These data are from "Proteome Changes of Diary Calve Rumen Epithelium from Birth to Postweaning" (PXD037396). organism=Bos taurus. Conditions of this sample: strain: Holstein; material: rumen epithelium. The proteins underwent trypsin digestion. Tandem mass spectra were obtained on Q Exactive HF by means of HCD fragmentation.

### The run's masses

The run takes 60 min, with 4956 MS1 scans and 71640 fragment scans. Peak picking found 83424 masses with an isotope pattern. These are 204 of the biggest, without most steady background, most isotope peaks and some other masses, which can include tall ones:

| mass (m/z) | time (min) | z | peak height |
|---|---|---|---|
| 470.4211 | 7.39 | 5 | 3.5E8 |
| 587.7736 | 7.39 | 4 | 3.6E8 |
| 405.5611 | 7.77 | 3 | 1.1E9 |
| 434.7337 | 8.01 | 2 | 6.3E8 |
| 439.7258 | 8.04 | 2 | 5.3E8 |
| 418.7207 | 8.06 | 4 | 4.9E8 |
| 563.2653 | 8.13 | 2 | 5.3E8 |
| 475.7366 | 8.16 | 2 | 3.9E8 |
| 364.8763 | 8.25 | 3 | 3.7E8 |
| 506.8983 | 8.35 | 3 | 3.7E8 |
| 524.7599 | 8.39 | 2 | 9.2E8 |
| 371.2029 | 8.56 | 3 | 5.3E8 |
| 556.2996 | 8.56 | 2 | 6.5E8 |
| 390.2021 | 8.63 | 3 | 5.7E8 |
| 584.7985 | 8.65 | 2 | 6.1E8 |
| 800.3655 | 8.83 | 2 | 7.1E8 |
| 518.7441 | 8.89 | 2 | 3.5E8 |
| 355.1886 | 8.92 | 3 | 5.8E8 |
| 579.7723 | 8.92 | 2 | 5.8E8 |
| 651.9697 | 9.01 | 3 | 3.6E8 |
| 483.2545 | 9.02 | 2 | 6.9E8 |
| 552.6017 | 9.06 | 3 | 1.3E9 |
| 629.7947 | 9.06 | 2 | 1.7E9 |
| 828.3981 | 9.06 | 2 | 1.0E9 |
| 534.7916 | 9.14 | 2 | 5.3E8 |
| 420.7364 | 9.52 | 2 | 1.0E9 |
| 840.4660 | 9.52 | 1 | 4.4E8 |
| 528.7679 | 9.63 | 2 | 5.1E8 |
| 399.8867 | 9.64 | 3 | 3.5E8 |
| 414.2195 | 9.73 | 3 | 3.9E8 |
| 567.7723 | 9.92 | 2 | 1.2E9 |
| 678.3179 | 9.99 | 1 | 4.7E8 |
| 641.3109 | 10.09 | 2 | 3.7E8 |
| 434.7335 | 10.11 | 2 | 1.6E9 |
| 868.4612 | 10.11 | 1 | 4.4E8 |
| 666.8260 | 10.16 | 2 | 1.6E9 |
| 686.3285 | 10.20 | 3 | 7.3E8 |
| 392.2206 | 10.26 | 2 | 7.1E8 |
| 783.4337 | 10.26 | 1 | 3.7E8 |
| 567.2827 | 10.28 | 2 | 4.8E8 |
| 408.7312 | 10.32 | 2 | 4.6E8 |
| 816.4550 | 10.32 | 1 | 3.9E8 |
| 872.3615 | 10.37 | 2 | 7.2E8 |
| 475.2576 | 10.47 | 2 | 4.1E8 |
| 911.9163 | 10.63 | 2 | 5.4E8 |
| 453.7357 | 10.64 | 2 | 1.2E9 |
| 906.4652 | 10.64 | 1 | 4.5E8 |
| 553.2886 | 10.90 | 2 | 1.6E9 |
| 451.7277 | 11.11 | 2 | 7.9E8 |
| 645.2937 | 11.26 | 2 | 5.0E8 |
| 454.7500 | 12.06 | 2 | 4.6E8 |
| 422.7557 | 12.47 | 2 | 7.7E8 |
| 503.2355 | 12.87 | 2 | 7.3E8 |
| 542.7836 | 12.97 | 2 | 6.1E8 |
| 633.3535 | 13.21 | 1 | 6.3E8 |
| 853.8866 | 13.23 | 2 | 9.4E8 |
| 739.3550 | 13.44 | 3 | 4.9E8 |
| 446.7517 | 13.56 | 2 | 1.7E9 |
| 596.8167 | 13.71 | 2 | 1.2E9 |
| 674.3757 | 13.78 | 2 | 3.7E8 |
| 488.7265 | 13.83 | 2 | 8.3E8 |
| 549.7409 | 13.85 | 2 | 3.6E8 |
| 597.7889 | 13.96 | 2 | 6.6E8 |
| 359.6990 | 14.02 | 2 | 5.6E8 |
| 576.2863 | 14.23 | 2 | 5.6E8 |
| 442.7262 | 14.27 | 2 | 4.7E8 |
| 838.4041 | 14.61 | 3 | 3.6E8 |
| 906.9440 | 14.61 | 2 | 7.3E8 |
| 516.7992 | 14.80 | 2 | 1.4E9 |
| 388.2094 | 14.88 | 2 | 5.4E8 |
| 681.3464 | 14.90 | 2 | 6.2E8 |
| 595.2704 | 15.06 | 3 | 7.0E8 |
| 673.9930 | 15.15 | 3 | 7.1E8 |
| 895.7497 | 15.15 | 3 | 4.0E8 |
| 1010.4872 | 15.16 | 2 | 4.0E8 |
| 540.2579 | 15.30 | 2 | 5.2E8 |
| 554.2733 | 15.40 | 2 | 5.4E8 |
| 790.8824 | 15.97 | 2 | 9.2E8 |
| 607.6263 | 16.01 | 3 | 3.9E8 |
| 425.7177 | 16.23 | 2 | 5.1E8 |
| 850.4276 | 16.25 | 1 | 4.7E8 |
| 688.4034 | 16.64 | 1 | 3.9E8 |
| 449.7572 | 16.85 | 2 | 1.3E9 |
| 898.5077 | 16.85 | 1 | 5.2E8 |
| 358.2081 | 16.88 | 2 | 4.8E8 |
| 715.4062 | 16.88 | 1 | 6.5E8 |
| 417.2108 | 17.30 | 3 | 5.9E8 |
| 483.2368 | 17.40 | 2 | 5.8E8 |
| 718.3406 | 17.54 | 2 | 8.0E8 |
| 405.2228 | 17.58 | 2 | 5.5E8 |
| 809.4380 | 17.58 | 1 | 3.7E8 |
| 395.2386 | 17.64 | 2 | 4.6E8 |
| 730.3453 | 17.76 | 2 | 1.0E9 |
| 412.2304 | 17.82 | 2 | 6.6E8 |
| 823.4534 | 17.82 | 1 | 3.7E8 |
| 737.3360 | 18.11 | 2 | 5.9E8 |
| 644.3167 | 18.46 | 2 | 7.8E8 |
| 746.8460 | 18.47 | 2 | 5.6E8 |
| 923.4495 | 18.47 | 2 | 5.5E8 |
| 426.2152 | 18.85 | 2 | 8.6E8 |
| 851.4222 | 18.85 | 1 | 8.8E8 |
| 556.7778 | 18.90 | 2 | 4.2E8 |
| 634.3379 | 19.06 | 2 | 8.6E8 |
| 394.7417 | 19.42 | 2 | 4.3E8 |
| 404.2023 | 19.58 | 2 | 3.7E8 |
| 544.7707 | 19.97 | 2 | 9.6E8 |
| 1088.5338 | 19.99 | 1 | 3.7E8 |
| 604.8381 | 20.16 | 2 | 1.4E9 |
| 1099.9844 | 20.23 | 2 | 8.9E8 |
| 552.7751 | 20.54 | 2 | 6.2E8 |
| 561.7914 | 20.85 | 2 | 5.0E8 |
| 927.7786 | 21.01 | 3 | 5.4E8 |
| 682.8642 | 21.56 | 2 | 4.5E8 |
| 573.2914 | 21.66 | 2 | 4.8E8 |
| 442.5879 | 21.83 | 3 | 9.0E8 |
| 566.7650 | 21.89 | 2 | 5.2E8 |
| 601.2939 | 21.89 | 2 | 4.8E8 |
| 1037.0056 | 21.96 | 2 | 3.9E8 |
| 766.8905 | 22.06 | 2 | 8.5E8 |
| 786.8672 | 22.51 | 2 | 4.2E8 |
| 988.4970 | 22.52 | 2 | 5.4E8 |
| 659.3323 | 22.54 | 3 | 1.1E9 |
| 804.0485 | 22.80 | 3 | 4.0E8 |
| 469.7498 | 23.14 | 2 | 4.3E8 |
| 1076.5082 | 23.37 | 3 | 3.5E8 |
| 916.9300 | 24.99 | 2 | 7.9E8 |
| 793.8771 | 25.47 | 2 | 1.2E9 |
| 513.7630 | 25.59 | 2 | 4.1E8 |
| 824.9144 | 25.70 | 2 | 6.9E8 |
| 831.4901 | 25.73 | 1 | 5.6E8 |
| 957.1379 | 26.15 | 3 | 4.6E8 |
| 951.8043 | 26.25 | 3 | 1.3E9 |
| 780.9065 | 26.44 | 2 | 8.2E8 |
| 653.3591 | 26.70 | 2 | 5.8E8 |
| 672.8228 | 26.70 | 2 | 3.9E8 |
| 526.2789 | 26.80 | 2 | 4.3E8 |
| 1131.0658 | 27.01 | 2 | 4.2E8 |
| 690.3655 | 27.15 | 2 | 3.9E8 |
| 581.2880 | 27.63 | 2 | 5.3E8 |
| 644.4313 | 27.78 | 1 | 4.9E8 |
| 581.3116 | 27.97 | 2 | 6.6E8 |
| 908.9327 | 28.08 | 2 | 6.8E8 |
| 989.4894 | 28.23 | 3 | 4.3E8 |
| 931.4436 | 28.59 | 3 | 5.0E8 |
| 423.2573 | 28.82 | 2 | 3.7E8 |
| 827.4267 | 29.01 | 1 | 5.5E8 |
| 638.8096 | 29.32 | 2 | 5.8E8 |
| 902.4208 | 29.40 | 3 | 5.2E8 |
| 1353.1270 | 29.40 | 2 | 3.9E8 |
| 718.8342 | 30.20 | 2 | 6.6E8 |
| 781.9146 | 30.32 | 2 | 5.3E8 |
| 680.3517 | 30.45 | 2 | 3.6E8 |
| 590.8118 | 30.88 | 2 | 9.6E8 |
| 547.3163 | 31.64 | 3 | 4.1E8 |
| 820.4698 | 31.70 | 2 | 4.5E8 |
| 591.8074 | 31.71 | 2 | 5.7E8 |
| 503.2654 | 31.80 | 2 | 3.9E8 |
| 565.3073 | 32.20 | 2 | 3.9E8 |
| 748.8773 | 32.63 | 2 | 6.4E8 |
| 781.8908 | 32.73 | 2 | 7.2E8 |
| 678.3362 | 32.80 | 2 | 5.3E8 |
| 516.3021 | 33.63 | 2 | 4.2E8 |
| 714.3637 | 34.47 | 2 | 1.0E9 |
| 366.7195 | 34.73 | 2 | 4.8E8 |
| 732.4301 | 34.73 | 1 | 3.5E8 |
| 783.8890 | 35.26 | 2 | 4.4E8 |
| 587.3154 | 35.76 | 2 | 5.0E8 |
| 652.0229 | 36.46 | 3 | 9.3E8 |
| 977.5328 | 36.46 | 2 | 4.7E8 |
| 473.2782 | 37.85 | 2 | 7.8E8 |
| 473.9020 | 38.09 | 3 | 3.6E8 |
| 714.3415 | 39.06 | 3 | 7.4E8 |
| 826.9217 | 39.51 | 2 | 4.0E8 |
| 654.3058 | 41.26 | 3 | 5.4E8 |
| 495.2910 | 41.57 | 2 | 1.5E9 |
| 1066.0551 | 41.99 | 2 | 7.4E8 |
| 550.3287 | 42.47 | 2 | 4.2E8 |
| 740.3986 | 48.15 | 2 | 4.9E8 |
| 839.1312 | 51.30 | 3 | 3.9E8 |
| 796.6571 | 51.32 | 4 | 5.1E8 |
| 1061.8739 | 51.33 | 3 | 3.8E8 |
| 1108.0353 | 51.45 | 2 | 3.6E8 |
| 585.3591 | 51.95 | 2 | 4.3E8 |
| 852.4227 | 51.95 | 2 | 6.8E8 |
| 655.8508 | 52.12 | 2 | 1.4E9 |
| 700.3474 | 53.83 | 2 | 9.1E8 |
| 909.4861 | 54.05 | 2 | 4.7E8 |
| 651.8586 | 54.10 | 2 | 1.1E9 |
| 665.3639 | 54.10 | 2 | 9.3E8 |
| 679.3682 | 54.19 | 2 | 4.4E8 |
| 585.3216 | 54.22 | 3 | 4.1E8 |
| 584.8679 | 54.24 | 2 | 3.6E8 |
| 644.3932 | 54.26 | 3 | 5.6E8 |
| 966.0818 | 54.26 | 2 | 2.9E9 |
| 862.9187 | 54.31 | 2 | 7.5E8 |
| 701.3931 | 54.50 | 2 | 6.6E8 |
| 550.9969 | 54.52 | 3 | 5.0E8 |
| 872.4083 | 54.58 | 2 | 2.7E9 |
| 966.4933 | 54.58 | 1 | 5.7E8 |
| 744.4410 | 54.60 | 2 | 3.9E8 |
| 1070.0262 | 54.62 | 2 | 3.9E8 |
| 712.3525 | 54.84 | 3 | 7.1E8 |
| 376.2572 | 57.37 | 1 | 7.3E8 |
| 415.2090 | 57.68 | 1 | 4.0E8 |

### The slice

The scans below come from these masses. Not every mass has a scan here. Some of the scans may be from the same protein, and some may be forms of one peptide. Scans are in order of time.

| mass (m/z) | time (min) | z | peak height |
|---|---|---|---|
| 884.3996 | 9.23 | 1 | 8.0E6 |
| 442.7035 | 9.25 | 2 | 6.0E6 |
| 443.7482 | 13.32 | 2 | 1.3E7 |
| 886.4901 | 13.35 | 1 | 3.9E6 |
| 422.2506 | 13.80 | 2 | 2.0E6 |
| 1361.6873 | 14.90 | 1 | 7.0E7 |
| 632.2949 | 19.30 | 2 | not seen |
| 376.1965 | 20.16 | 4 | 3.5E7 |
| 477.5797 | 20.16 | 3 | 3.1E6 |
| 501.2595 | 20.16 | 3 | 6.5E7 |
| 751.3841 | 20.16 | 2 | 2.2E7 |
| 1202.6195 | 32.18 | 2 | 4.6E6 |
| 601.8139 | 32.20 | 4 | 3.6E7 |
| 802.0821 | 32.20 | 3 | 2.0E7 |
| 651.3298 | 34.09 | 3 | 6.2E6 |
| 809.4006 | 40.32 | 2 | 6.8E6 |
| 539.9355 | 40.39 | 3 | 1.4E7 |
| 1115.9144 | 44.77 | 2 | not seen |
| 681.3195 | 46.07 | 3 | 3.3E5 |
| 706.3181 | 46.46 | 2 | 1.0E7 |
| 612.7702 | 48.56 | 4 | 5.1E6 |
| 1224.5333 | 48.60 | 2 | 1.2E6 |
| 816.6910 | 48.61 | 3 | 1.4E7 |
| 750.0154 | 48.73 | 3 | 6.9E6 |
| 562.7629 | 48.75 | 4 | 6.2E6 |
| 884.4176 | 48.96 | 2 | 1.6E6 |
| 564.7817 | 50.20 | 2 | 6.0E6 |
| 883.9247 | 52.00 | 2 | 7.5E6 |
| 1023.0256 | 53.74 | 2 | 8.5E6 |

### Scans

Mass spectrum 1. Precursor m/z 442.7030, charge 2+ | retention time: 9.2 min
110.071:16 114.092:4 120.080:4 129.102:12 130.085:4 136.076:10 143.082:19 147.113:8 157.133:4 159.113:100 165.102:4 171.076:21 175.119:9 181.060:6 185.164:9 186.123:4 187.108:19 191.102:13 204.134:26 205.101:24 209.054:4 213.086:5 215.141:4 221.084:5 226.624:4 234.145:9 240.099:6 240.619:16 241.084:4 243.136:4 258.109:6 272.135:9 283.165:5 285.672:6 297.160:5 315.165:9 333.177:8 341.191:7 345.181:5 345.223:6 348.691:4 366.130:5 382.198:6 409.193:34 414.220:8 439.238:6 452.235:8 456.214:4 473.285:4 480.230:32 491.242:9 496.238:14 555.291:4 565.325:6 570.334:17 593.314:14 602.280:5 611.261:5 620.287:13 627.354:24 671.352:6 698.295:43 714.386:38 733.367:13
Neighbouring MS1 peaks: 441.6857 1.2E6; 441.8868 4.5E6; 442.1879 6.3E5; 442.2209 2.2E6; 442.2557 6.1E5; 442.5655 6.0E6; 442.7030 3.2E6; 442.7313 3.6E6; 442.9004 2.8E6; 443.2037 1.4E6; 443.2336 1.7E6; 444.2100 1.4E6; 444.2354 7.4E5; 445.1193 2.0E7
Candidates: {"SVSDYEGK": "very high, 99%"}
Source protein: Protein disulfide-isomerase (P4HB, P05307)
Peak assignments: 147.11 y1; 204.13 y2; 333.18 y3; 496.24 y4; 611.26 y5; 698.30 y6; 187.11 b2; 129.10 y1-H2O; 130.09 y1-NH3; 186.12 y2-H2O; 315.17 y3-H2O; 159.11 a2; 366.13 int(SDY); 136.08 imm(Y)
Probable co-eluting peptide: RDHALLEEQSK, charge 3, m/z 442.56; its peaks: 234.15 y2; 272.14 b2; 409.19 b3; 480.23 b4; 491.24 y4; 593.31 b5; 620.29 y5; 733.37 y6

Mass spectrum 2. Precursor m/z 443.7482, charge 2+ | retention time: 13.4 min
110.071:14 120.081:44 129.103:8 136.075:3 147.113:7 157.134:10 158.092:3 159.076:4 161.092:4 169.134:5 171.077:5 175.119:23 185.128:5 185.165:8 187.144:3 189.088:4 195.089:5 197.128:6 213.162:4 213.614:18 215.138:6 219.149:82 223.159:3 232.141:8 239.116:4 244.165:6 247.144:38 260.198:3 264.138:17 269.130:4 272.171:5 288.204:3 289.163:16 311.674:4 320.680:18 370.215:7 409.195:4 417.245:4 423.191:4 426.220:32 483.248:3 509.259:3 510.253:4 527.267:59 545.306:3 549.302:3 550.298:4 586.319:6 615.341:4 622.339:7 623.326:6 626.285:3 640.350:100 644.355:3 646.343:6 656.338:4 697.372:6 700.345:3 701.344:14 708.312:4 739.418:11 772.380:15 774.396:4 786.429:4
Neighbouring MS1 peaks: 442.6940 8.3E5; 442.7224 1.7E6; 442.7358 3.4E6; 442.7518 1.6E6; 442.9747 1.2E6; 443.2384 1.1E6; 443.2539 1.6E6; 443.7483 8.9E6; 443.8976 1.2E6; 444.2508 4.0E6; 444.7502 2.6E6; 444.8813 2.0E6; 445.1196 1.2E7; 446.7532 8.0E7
Candidates: {"FVLTHGGR": "very high, 99%"}
Source protein: 3'-phosphoadenosine 5'-phosphosulfate synthase 2 (PAPSS2, A0AAA9SQ55)
Peak assignments: 175.12 y1; 232.14 y2; 289.16 y3; 426.22 y4; 213.61 y4(2+); 527.27 y5; 264.14 y5(2+); 640.35 y6; 320.68 y6(2+); 739.42 y7; 370.22 y7(2+); 247.14 b2; 158.09 y1-NH3; 409.20 y4-NH3; 509.26 y5-H2O; 622.34 y6-H2O; 623.33 y6-NH3; 311.67 y6-H2O(2+); 219.15 a2; 185.17 int(VL-CO); 187.14 int(LT-CO); 195.09 int(HG); 197.13 int(LT-H2O); 213.16 int(VL); 215.14 int(LT); 239.12 int(TH); 110.07 imm(H); 120.08 imm(F)

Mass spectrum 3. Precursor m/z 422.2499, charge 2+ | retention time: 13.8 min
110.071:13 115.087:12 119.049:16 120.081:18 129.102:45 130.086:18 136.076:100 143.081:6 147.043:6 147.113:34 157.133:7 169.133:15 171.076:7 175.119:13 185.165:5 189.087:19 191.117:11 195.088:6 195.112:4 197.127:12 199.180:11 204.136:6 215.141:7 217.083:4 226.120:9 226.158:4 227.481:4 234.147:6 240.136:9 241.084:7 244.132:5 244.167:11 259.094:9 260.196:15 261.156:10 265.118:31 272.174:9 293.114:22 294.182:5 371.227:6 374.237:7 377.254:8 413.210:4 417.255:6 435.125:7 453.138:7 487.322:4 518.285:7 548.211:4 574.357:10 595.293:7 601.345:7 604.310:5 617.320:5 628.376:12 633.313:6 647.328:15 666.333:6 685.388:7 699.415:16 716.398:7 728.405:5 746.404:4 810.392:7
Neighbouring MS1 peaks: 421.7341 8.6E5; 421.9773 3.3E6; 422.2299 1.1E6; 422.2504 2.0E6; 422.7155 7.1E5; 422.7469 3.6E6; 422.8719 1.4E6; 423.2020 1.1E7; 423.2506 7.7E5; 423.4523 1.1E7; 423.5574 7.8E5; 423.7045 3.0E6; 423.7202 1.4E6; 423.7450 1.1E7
Candidates: {"ILQDAVGK": "high, 85%"}
Source protein: Huntingtin-interacting protein 1-related protein (HIP1R, A0AAA9TRR7)
Peak assignments: 147.11 y1; 204.14 y2; 374.24 y4; 617.32 y6; 129.10 y1-H2O; 130.09 y1-NH3; 199.18 a2

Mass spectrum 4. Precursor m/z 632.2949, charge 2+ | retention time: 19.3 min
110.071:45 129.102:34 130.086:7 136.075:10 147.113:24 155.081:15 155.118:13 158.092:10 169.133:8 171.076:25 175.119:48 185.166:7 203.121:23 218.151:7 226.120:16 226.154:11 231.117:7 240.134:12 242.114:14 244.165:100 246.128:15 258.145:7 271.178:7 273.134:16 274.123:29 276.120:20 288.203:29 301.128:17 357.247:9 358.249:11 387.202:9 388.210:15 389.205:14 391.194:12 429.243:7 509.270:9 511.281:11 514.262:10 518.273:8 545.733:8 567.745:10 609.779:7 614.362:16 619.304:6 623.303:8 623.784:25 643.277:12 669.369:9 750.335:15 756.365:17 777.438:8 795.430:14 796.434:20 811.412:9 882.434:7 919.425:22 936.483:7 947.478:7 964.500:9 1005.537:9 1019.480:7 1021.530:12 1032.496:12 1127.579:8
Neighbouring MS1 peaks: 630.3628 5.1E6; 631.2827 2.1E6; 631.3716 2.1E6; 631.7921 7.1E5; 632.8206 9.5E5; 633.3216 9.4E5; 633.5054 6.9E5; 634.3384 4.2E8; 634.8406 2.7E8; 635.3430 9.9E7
Candidates: {"RIEDMMNQAR": "high, 90%"}
Source protein: Huntingtin-interacting protein 1-related protein (HIP1R, A0AAA9TRR7)
Peak assignments: 175.12 y1; 619.30 y5; 750.34 y6; 514.26 b4; 158.09 y1-NH3; 545.73 y9-NH3(2+); 623.30 precursor-H2O(2+); 623.78 precursor-NH3(2+)

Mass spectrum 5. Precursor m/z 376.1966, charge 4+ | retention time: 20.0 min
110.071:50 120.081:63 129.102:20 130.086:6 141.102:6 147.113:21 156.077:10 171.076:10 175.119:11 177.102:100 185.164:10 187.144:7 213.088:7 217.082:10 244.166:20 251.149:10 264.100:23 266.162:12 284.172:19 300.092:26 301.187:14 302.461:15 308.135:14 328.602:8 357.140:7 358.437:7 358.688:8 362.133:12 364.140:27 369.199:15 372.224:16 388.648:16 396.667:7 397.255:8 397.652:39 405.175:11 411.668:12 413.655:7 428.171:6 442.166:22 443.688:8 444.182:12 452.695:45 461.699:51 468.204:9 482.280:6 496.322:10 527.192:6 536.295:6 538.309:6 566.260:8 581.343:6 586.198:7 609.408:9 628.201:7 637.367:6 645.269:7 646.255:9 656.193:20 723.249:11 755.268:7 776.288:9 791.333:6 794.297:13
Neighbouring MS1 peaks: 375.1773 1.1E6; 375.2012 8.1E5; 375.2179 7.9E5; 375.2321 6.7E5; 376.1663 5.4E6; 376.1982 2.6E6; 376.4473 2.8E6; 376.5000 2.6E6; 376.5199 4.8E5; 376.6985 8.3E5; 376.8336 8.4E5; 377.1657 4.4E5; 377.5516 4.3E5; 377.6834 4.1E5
Candidates: {"APDEEDHVLVLHK": "very high, 99%"}
Source protein: Protein disulfide-isomerase (P4HB, P05307)
Peak assignments: 147.11 y1; 284.17 y2; 397.26 y3; 496.32 y4; 609.41 y5; 358.44 y12(4+); 794.30 b7; 397.65 b7(2+); 129.10 y1-H2O; 130.09 y1-NH3; 266.16 y2-H2O; 536.30 y9-H2O(2+); 776.29 b7-H2O; 388.65 b7-H2O(2+); 141.10 a2; 586.20 int(PDEED); 110.07 imm(H); 358.69 y12(4+)+i

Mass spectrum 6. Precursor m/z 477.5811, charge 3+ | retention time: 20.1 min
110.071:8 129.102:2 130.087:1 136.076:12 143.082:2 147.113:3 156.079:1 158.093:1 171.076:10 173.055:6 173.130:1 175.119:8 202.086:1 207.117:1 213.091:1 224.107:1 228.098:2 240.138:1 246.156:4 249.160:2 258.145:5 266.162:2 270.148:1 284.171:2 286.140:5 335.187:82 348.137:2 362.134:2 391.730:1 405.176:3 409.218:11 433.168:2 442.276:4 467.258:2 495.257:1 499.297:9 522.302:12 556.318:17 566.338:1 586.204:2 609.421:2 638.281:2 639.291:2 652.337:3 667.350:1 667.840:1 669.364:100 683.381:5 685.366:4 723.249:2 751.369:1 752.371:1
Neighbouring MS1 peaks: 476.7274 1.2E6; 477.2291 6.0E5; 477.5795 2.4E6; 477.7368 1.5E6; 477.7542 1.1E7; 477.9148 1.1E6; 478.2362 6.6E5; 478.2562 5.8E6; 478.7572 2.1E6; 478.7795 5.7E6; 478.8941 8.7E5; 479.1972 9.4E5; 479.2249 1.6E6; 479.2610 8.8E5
Compared with scan 5, the neutral mass is about 71.04 Da lighter. The two peak together, so the shorter may have broken off the longer in the ion source. The peaks in common include scan 5's y1 and y2. Moved by the same mass, divided by the ion's charge: that scan's b7 to 723.25 (b6 here), b7(2+) to 362.13 (b6(2+) here).
Candidates: {"PDEEDHVLVLHK": "moderate, 80%"}
Source protein: Protein disulfide-isomerase (P4HB, P05307), if the peptide is right
Peak assignments: 147.11 y1; 284.17 y2; 667.35 y11(2+); 213.09 b2; 586.20 b5; 723.25 b6; 362.13 b6(2+); 129.10 y1-H2O; 130.09 y1-NH3; 266.16 y2-H2O; 110.07 imm(H)

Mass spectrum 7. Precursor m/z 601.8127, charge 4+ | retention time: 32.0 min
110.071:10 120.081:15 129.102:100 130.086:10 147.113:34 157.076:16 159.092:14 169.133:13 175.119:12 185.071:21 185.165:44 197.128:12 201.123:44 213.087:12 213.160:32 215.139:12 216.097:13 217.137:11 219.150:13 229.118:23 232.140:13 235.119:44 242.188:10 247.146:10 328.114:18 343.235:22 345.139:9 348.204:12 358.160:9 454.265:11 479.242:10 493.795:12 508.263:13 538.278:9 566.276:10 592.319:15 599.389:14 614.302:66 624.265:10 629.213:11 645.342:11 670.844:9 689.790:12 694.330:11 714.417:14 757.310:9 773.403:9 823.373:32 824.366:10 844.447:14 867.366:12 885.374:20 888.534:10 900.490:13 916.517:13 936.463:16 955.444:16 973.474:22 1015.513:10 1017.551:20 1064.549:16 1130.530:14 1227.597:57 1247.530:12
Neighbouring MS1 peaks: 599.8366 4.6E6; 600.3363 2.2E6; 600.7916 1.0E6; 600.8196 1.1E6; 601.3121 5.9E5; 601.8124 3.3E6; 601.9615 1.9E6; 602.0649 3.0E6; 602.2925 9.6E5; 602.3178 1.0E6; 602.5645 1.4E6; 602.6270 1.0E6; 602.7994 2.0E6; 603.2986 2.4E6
Candidates: {"IKPHLMSQELPDDWDKQPVK": "very high, 99%"}
Source protein: Protein disulfide-isomerase (P4HB, P05307)
Peak assignments: 147.11 y1; 343.24 y3; 599.39 y5; 714.42 y6; 900.49 y7; 1015.51 y8; 508.26 y8(2+); 1130.53 y9; 1227.60 y10; 614.30 y10(2+); 670.84 y11(2+); 242.19 b2; 1064.55 b9; 129.10 y1-H2O; 130.09 y1-NH3; 454.27 y4-NH3; 328.11 int(PDD); 345.14 int(SQE); 348.20 int(PHL); 479.24 int(PHLM); 566.28 int(PHLMS); 694.33 int(PHLMSQ); 757.31 int(PDDWDK); 110.07 imm(H); 159.09 imm(W)

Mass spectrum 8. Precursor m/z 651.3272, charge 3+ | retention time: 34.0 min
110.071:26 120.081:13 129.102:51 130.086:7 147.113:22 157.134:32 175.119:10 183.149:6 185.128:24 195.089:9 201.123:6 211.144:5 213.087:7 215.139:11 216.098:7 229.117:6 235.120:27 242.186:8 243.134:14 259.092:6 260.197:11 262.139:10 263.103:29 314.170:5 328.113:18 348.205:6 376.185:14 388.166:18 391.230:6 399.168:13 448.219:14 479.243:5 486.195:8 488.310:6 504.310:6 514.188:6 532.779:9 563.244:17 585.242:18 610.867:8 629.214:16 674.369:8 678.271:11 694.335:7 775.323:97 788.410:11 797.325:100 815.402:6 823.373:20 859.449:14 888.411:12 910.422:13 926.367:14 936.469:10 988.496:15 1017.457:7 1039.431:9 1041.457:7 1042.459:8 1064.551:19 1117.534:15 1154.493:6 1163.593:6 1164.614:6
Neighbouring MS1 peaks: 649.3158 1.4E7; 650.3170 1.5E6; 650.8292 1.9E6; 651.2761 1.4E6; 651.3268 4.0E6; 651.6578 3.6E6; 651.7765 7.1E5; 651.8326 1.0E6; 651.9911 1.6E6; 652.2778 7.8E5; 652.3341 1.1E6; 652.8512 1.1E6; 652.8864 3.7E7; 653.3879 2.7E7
Relative to scan 7, this peptide measures about 452.26 Da lighter. The peaks in common include scan 7's b2, b9 and y1. Shifted by that mass, divided by the ion's charge: that scan's y7 to 448.22 (y3 here), y8 to 563.24 (y4 here), y9 to 678.27 (y5 here), y10 to 775.32 (y6 here), y10(2+) to 388.17 (y6(2+) here).
Candidates: {"IKPHLMSQELPDDWDK": "very high, 99%"}
Source protein: Protein disulfide-isomerase (P4HB, P05307)
Peak assignments: 147.11 y1; 262.14 y2; 448.22 y3; 563.24 y4; 678.27 y5; 775.32 y6; 388.17 y6(2+); 888.41 y7; 1017.46 y8; 242.19 b2; 1064.55 b9; 532.78 b9(2+); 129.10 y1-H2O; 130.09 y1-NH3; 216.10 y3-NH3(2+); 328.11 int(PDD); 348.21 int(PHL); 479.24 int(PHLM); 694.34 int(PHLMSQ); 110.07 imm(H)
Probable co-eluting peptide: FDLEPDSYC[Carbamidomethyl]R, charge 2, m/z 651.27; its peaks: 175.12 y1; 263.10 b2; 376.19 b3; 585.24 y4; 797.33 y6; 926.37 y7

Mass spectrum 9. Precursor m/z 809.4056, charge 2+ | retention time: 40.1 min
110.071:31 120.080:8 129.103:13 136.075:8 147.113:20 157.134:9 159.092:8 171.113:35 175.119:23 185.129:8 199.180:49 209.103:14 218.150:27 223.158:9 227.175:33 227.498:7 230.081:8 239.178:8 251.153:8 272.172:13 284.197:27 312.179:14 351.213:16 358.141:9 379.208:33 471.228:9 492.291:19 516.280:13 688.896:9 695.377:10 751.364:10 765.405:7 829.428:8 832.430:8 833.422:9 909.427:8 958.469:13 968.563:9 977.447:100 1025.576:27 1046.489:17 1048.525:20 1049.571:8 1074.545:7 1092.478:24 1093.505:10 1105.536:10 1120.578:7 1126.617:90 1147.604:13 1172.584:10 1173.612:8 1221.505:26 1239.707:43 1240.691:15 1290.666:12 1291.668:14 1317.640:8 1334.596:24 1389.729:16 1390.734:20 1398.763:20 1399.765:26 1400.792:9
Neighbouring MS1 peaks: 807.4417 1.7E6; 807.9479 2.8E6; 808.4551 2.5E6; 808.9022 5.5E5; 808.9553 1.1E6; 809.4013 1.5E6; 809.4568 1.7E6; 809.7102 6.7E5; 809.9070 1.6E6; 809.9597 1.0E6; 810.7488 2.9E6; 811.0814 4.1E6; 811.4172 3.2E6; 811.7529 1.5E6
Candidates: {"VAILEDPEFYEHR": "high, 90%"}
Source protein: 3'-phosphoadenosine 5'-phosphosulfate synthase 2 (PAPSS2, A0AAA9SQ55)
Peak assignments: 175.12 y1; 312.18 y2; 751.36 y5; 977.45 y7; 1092.48 y8; 1221.51 y9; 1334.60 y10; 171.11 b2; 284.20 b3; 110.07 imm(H); 120.08 imm(F); 136.08 imm(Y)

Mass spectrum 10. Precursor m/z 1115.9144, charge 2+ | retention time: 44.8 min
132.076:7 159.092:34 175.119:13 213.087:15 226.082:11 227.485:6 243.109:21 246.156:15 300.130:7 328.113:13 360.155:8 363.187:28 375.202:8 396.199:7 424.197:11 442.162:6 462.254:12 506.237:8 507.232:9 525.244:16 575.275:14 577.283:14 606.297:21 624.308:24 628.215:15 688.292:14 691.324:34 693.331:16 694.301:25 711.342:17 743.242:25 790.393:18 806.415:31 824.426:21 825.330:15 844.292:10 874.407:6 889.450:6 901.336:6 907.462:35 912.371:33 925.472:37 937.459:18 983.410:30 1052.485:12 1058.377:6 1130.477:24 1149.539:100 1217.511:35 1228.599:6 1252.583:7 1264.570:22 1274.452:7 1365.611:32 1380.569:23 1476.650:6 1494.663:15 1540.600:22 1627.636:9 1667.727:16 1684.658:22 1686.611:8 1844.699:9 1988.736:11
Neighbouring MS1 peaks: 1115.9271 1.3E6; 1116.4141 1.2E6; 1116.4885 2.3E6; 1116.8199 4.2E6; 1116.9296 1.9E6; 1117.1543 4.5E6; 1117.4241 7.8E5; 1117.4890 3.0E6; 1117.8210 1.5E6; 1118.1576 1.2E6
Candidates: {"NQGSC[Carbamidomethyl]GSC[Carbamidomethyl]YSFASMGMMEAR": "high, 90%"}
Source protein: Dipeptidyl peptidase 1 (CTSC, Q3ZCJ8)
Peak assignments: 175.12 y1; 246.16 y2; 375.20 y3; 506.24 y4; 694.30 y6; 912.37 y8; 983.41 y9; 1130.48 y10; 1217.51 y11; 1380.57 y12; 1540.60 y13; 1627.64 y14; 1684.66 y15; 1844.70 y16; 1988.74 y18; 243.11 b2; 300.13 b3; 226.08 b2-NH3
Probable co-eluting peptide: ASAGHTVSITPDDGGADDWETDPDFVNDVSEK, charge 3, m/z 1116.49; its peaks: 363.19 y3; 462.25 y4; 525.24 b6; 577.28 y5; 624.31 b7; 691.32 y6; 711.34 b8; 790.39 y7; 824.43 b9; 925.47 b10; 937.46 y8; 1052.49 y9; 1149.54 y10; 1252.58 b13; 1264.57 y11; 1365.61 y12; 1494.66 y13

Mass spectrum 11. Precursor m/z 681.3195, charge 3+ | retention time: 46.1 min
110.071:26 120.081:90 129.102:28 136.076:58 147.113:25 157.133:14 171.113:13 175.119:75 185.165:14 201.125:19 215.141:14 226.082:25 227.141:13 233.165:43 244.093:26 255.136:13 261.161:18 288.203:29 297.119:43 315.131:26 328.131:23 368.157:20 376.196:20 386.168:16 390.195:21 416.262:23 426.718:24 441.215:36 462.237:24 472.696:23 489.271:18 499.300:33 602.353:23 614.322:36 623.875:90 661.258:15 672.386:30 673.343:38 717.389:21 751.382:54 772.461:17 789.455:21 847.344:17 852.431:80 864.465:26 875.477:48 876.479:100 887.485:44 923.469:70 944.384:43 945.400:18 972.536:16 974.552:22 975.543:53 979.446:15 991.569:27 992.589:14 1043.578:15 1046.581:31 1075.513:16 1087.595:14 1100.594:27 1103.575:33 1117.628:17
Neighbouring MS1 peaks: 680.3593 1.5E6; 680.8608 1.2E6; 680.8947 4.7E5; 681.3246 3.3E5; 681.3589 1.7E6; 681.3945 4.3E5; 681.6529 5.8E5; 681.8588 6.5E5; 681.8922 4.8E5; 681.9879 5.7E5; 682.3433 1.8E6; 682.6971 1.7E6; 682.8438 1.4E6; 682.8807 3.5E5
Candidates: {"KNVFVEFYAPWC[Carbamidomethyl]GHC[Carbamidomethyl]K": "high, 90%"}
Source protein: Protein disulfide-isomerase (P4HB, P05307)
Peak assignments: 147.11 y1; 661.26 y5; 847.34 y6; 944.38 y7; 472.70 y7(2+); 717.39 b6; 864.47 b7; 129.10 y1-H2O; 110.07 imm(H); 120.08 imm(F); 136.08 imm(Y)
Probable co-eluting peptide: ENAAVSC[Carbamidomethyl]LVGALR, charge 2, m/z 680.36; its peaks: 175.12 y1; 244.09 b2; 288.20 y2; 315.13 b3; 386.17 b4; 416.26 y4; 875.48 y8; 974.55 y9

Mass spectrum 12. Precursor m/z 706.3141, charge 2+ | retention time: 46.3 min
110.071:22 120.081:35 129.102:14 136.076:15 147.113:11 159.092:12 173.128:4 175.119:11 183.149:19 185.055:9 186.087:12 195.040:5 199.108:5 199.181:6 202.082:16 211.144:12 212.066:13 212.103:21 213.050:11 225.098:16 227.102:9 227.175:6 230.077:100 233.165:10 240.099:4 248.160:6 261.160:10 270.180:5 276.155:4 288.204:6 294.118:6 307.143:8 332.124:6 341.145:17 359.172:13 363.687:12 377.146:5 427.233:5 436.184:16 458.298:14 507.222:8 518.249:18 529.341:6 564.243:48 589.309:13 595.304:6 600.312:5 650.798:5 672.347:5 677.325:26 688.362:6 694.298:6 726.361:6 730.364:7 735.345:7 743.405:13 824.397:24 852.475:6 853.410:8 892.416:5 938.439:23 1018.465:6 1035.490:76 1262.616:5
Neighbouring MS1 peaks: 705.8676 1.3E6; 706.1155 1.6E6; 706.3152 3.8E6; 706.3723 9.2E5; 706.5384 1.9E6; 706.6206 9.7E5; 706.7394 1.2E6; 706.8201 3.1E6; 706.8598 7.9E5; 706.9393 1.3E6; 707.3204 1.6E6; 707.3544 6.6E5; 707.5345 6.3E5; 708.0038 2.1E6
Candidates: {"DNFPNFLGAC[Carbamidomethyl]EK": "very high, 99%"}
Source protein: Protein S100-A7 (S100A7, Q28050)
Peak assignments: 147.11 y1; 276.16 y2; 436.18 y3; 507.22 y4; 564.24 y5; 677.33 y6; 824.40 y7; 938.44 y8; 1035.49 y9; 518.25 y9(2+); 230.08 b2; 377.15 b3; 129.10 y1-H2O; 1018.47 y9-NH3; 212.07 b2-H2O; 213.05 b2-NH3; 202.08 a2; 212.10 int(PN); 233.17 int(FL-CO); 261.16 int(FL); 359.17 int(NFP); 600.31 int(PNFLGA); 120.08 imm(F)

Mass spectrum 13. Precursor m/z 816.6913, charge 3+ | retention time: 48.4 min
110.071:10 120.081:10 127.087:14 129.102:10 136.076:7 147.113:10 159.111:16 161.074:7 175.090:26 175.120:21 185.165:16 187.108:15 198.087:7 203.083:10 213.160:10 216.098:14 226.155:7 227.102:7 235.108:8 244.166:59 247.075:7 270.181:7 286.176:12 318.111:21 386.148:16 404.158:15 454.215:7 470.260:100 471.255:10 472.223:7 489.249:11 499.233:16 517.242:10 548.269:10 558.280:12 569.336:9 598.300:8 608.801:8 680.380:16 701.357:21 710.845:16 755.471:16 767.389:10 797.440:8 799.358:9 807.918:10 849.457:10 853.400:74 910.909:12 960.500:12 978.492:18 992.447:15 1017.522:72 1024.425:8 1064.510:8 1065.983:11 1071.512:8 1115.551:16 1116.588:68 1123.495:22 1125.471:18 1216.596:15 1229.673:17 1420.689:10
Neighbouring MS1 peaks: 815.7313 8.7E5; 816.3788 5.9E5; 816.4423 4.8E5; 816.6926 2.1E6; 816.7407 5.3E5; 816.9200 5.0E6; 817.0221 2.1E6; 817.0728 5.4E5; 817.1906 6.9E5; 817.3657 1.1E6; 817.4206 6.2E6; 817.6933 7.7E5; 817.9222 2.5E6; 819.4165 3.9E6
Candidates: {"AMDFYDPERHDEFDFISGTR": "high, 90%"}
Source protein: 3'-phosphoadenosine 5'-phosphosulfate synthase 2 (PAPSS2, A0AAA9SQ55)
Peak assignments: 175.12 y1; 680.38 y6; 1071.51 y9; 853.40 y14(2+); 910.91 y15(2+); 992.45 y16(2+); 1065.98 y17(2+); 1123.50 y18(2+); 203.08 b2; 318.11 b3; 1125.47 b9; 175.09 a2; 110.07 imm(H); 120.08 imm(F); 136.08 imm(Y)

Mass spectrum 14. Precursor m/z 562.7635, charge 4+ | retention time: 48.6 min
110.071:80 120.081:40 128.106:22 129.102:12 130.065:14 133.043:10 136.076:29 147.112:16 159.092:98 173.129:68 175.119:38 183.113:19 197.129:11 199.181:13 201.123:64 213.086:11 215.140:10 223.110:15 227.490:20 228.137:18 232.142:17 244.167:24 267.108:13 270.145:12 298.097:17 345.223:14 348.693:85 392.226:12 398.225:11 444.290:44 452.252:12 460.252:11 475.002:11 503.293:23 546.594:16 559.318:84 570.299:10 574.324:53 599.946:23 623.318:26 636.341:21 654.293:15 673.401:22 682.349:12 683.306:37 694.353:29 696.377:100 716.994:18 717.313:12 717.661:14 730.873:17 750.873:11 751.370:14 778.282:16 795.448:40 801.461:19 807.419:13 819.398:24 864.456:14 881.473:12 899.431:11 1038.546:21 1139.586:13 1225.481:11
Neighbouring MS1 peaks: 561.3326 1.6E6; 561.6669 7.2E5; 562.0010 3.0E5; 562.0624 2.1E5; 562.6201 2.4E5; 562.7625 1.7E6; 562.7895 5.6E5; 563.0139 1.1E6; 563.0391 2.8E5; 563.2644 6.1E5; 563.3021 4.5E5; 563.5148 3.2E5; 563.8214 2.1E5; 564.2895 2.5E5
Candidates: {"VTSYC[Carbamidomethyl]HETMTGWVHDVLGR": "very high, 99%"}
Source protein: Dipeptidyl peptidase 1 (CTSC, Q3ZCJ8)
Peak assignments: 175.12 y1; 232.14 y2; 345.22 y3; 444.29 y4; 559.32 y5; 696.38 y6; 348.69 y6(2+); 795.45 y7; 398.23 y7(2+); 1038.55 y9; 1139.59 y10; 570.30 y10(2+); 750.87 y13(2+); 819.40 y14(2+); 546.59 y14(3+); 599.95 y15(3+); 654.29 y16(3+); 683.31 y17(3+); 716.99 y18(3+); 201.12 b2; 183.11 b2-H2O; 270.15 b3-H2O; 173.13 a2; 267.11 int(HE); 298.10 int(C[Carbamidomethyl]H); 110.07 imm(H); 133.04 imm(C(cam)); 136.08 imm(Y); 159.09 imm(W); 751.37 y13(2+)+i

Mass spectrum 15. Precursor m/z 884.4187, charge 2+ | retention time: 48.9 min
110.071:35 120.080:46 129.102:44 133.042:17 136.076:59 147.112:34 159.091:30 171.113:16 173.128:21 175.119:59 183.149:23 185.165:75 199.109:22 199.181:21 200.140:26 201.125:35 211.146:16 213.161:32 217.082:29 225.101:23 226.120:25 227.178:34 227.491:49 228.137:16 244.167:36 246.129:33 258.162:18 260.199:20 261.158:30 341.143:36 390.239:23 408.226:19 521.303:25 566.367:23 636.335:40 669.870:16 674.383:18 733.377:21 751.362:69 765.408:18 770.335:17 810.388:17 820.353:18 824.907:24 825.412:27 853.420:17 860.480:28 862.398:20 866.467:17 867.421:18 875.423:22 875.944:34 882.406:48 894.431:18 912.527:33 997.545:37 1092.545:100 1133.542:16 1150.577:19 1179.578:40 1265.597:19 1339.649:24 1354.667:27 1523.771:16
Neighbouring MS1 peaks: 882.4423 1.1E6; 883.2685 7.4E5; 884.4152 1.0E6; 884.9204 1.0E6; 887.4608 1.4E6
Candidates: {"VLSEC[Carbamidomethyl]SPLMN[Deamidated]DIFNK": "very high, 99%"}
Source protein: Coatomer subunit beta (COPB1, A0JN39)
Peak assignments: 147.11 y1; 261.16 y2; 408.23 y3; 521.30 y4; 636.34 y5; 751.36 y6; 882.41 y7; 1092.55 y9; 1179.58 y10; 213.16 b2; 129.10 y1-H2O; 185.17 a2; 875.42 precursor-H2O(2+); 120.08 imm(F); 133.04 imm(C(cam))

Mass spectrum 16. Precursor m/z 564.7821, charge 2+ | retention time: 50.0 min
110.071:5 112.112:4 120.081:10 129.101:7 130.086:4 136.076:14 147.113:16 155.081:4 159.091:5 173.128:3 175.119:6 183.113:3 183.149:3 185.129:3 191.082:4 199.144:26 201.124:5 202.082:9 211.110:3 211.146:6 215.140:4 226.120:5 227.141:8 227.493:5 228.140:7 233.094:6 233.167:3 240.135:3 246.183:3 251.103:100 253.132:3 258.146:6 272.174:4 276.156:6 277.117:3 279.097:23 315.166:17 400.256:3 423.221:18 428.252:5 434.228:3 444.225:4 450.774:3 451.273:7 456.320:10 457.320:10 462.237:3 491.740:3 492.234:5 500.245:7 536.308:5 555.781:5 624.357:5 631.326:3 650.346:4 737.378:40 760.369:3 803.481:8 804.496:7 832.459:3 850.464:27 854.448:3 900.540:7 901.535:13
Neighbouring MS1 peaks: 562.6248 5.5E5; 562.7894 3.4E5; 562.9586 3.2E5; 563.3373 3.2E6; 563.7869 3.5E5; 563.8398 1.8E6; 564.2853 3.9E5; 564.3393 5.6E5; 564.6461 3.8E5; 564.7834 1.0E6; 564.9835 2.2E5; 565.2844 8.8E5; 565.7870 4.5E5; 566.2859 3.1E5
Candidates: {"DYLSNIFEK": "very high, 99%"}
Source protein: Protein S100-A7 (S100A7, Q28050)
Peak assignments: 147.11 y1; 276.16 y2; 423.22 y3; 536.31 y4; 650.35 y5; 737.38 y6; 850.46 y7; 279.10 b2; 129.10 y1-H2O; 130.09 y1-NH3; 258.15 y2-H2O; 832.46 y7-H2O; 251.10 a2; 555.78 precursor-H2O(2+); 173.13 int(LS-CO); 183.11 int(LS-H2O); 201.12 int(LS); 202.08 int(SN); 277.12 int(FE); 315.17 int(LSN); 428.25 int(LSNI); 120.08 imm(F); 136.08 imm(Y)

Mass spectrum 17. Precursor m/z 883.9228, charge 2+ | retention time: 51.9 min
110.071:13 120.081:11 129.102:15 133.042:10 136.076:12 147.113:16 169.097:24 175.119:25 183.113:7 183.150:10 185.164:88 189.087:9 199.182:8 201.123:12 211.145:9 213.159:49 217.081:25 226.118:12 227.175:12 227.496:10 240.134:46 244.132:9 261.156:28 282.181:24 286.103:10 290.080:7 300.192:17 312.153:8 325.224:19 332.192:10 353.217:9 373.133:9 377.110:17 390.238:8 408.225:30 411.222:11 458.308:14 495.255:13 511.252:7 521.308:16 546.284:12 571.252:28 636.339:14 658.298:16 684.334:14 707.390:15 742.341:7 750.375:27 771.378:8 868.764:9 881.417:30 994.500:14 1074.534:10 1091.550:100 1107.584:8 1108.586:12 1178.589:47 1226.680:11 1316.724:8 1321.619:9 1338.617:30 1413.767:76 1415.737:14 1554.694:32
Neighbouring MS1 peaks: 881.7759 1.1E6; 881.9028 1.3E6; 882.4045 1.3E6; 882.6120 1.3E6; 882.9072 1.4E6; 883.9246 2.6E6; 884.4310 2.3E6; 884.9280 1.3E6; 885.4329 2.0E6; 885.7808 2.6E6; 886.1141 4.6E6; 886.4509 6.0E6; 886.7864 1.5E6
Compared with scan 15, this peptide measures about 0.99 Da lighter. Recurring here: that scan's b2, y1, y2, y3, y4 and y5. Moved by the same mass: that scan's y6 to 750.38, y7 to 881.42, y9 to 1091.55, y10 to 1178.59.
Candidates: {"VLSEC[Carbamidomethyl]SPLMNDIFNK": "very high, 99%"}
Source protein: Coatomer subunit beta (COPB1, A0JN39)
Peak assignments: 147.11 y1; 261.16 y2; 408.23 y3; 521.31 y4; 636.34 y5; 750.38 y6; 881.42 y7; 994.50 y8; 1091.55 y9; 546.28 y9(2+); 1178.59 y10; 1338.62 y11; 1554.69 y13; 213.16 b2; 300.19 b3; 129.10 y1-H2O; 244.13 y2-NH3; 1074.53 y9-NH3; 282.18 b3-H2O; 411.22 b4-H2O; 571.25 b5-H2O; 185.16 a2; 183.11 int(LS-H2O); 183.15 int(PL-CO); 189.09 int(SE-CO); 201.12 int(LS); 211.15 int(PL); 217.08 int(SE); 290.08 int(EC[Carbamidomethyl]); 377.11 int(SEC[Carbamidomethyl]); 684.33 int(PLMNDI); 120.08 imm(F); 133.04 imm(C(cam))

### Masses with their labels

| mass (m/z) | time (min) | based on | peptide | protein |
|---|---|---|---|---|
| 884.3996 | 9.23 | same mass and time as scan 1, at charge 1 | SVSDYEGK | P4HB |
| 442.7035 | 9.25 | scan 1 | SVSDYEGK | P4HB |
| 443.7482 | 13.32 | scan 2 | FVLTHGGR | PAPSS2 |
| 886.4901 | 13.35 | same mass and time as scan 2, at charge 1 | FVLTHGGR | PAPSS2 |
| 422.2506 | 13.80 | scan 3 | ILQDAVGK | HIP1R |
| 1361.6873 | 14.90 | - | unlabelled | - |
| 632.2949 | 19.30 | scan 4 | RIEDMMNQAR | HIP1R |
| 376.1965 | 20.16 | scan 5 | APDEEDHVLVLHK | P4HB |
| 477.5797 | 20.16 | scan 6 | PDEEDHVLVLHK (uncertain) | P4HB, if the peptide is right |
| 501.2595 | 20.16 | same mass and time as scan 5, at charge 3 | APDEEDHVLVLHK | P4HB |
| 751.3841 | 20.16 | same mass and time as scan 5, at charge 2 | APDEEDHVLVLHK | P4HB |
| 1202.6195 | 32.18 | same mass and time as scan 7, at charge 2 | IKPHLMSQELPDDWDKQPVK | P4HB |
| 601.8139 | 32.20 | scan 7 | IKPHLMSQELPDDWDKQPVK | P4HB |
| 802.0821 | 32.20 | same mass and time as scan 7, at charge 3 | IKPHLMSQELPDDWDKQPVK | P4HB |
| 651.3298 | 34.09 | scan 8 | IKPHLMSQELPDDWDK | P4HB |
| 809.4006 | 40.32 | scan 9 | VAILEDPEFYEHR | PAPSS2 |
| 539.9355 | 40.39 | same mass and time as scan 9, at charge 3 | VAILEDPEFYEHR | PAPSS2 |
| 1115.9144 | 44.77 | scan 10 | NQGSC[Carbamidomethyl]GSC[Carbamidomethyl]YSFASMGMMEAR | CTSC |
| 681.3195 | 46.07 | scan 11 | KNVFVEFYAPWC[Carbamidomethyl]GHC[Carbamidomethyl]K | P4HB |
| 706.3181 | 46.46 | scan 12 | DNFPNFLGAC[Carbamidomethyl]EK | S100A7 |
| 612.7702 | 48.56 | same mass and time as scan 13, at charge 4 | AMDFYDPERHDEFDFISGTR | PAPSS2 |
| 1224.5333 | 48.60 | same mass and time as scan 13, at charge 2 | AMDFYDPERHDEFDFISGTR | PAPSS2 |
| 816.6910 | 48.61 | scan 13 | AMDFYDPERHDEFDFISGTR | PAPSS2 |
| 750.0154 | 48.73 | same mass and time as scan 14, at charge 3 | VTSYC[Carbamidomethyl]HETMTGWVHDVLGR | CTSC |
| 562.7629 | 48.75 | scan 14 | VTSYC[Carbamidomethyl]HETMTGWVHDVLGR | CTSC |
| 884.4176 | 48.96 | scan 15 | VLSEC[Carbamidomethyl]SPLMN[Deamidated]DIFNK | COPB1 |
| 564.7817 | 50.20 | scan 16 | DYLSNIFEK | S100A7 |
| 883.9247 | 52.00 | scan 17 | VLSEC[Carbamidomethyl]SPLMNDIFNK | COPB1 |
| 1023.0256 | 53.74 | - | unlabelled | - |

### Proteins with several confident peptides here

- Scans 1, 5, 7, 8 and 11: 5 peptides of Protein disulfide-isomerase (P4HB, P05307). These scans cover residues 21-33, 266-273, 353-372 and 388-403 of its 510 residues. Scan 6 may belong here too.
- Scans 2, 9 and 13: 3 peptides of 3'-phosphoadenosine 5'-phosphosulfate synthase 2 (PAPSS2, A0AAA9SQ55). These scans cover residues 322-329, 331-343 and 567-586 of its 621 residues.
- Scans 3 and 4: 2 peptides of Huntingtin-interacting protein 1-related protein (HIP1R, A0AAA9TRR7). These scans cover residues 741-748 and 907-916 of its 1173 residues.
- Scans 10 and 14: 2 peptides of Dipeptidyl peptidase 1 (CTSC, Q3ZCJ8). These scans cover residues 114-132 and 251-270 of its 463 residues.
- Scans 12 and 16: 2 peptides of Protein S100-A7 (S100A7, Q28050). These scans cover residues 38-49 and 53-61 of its 101 residues.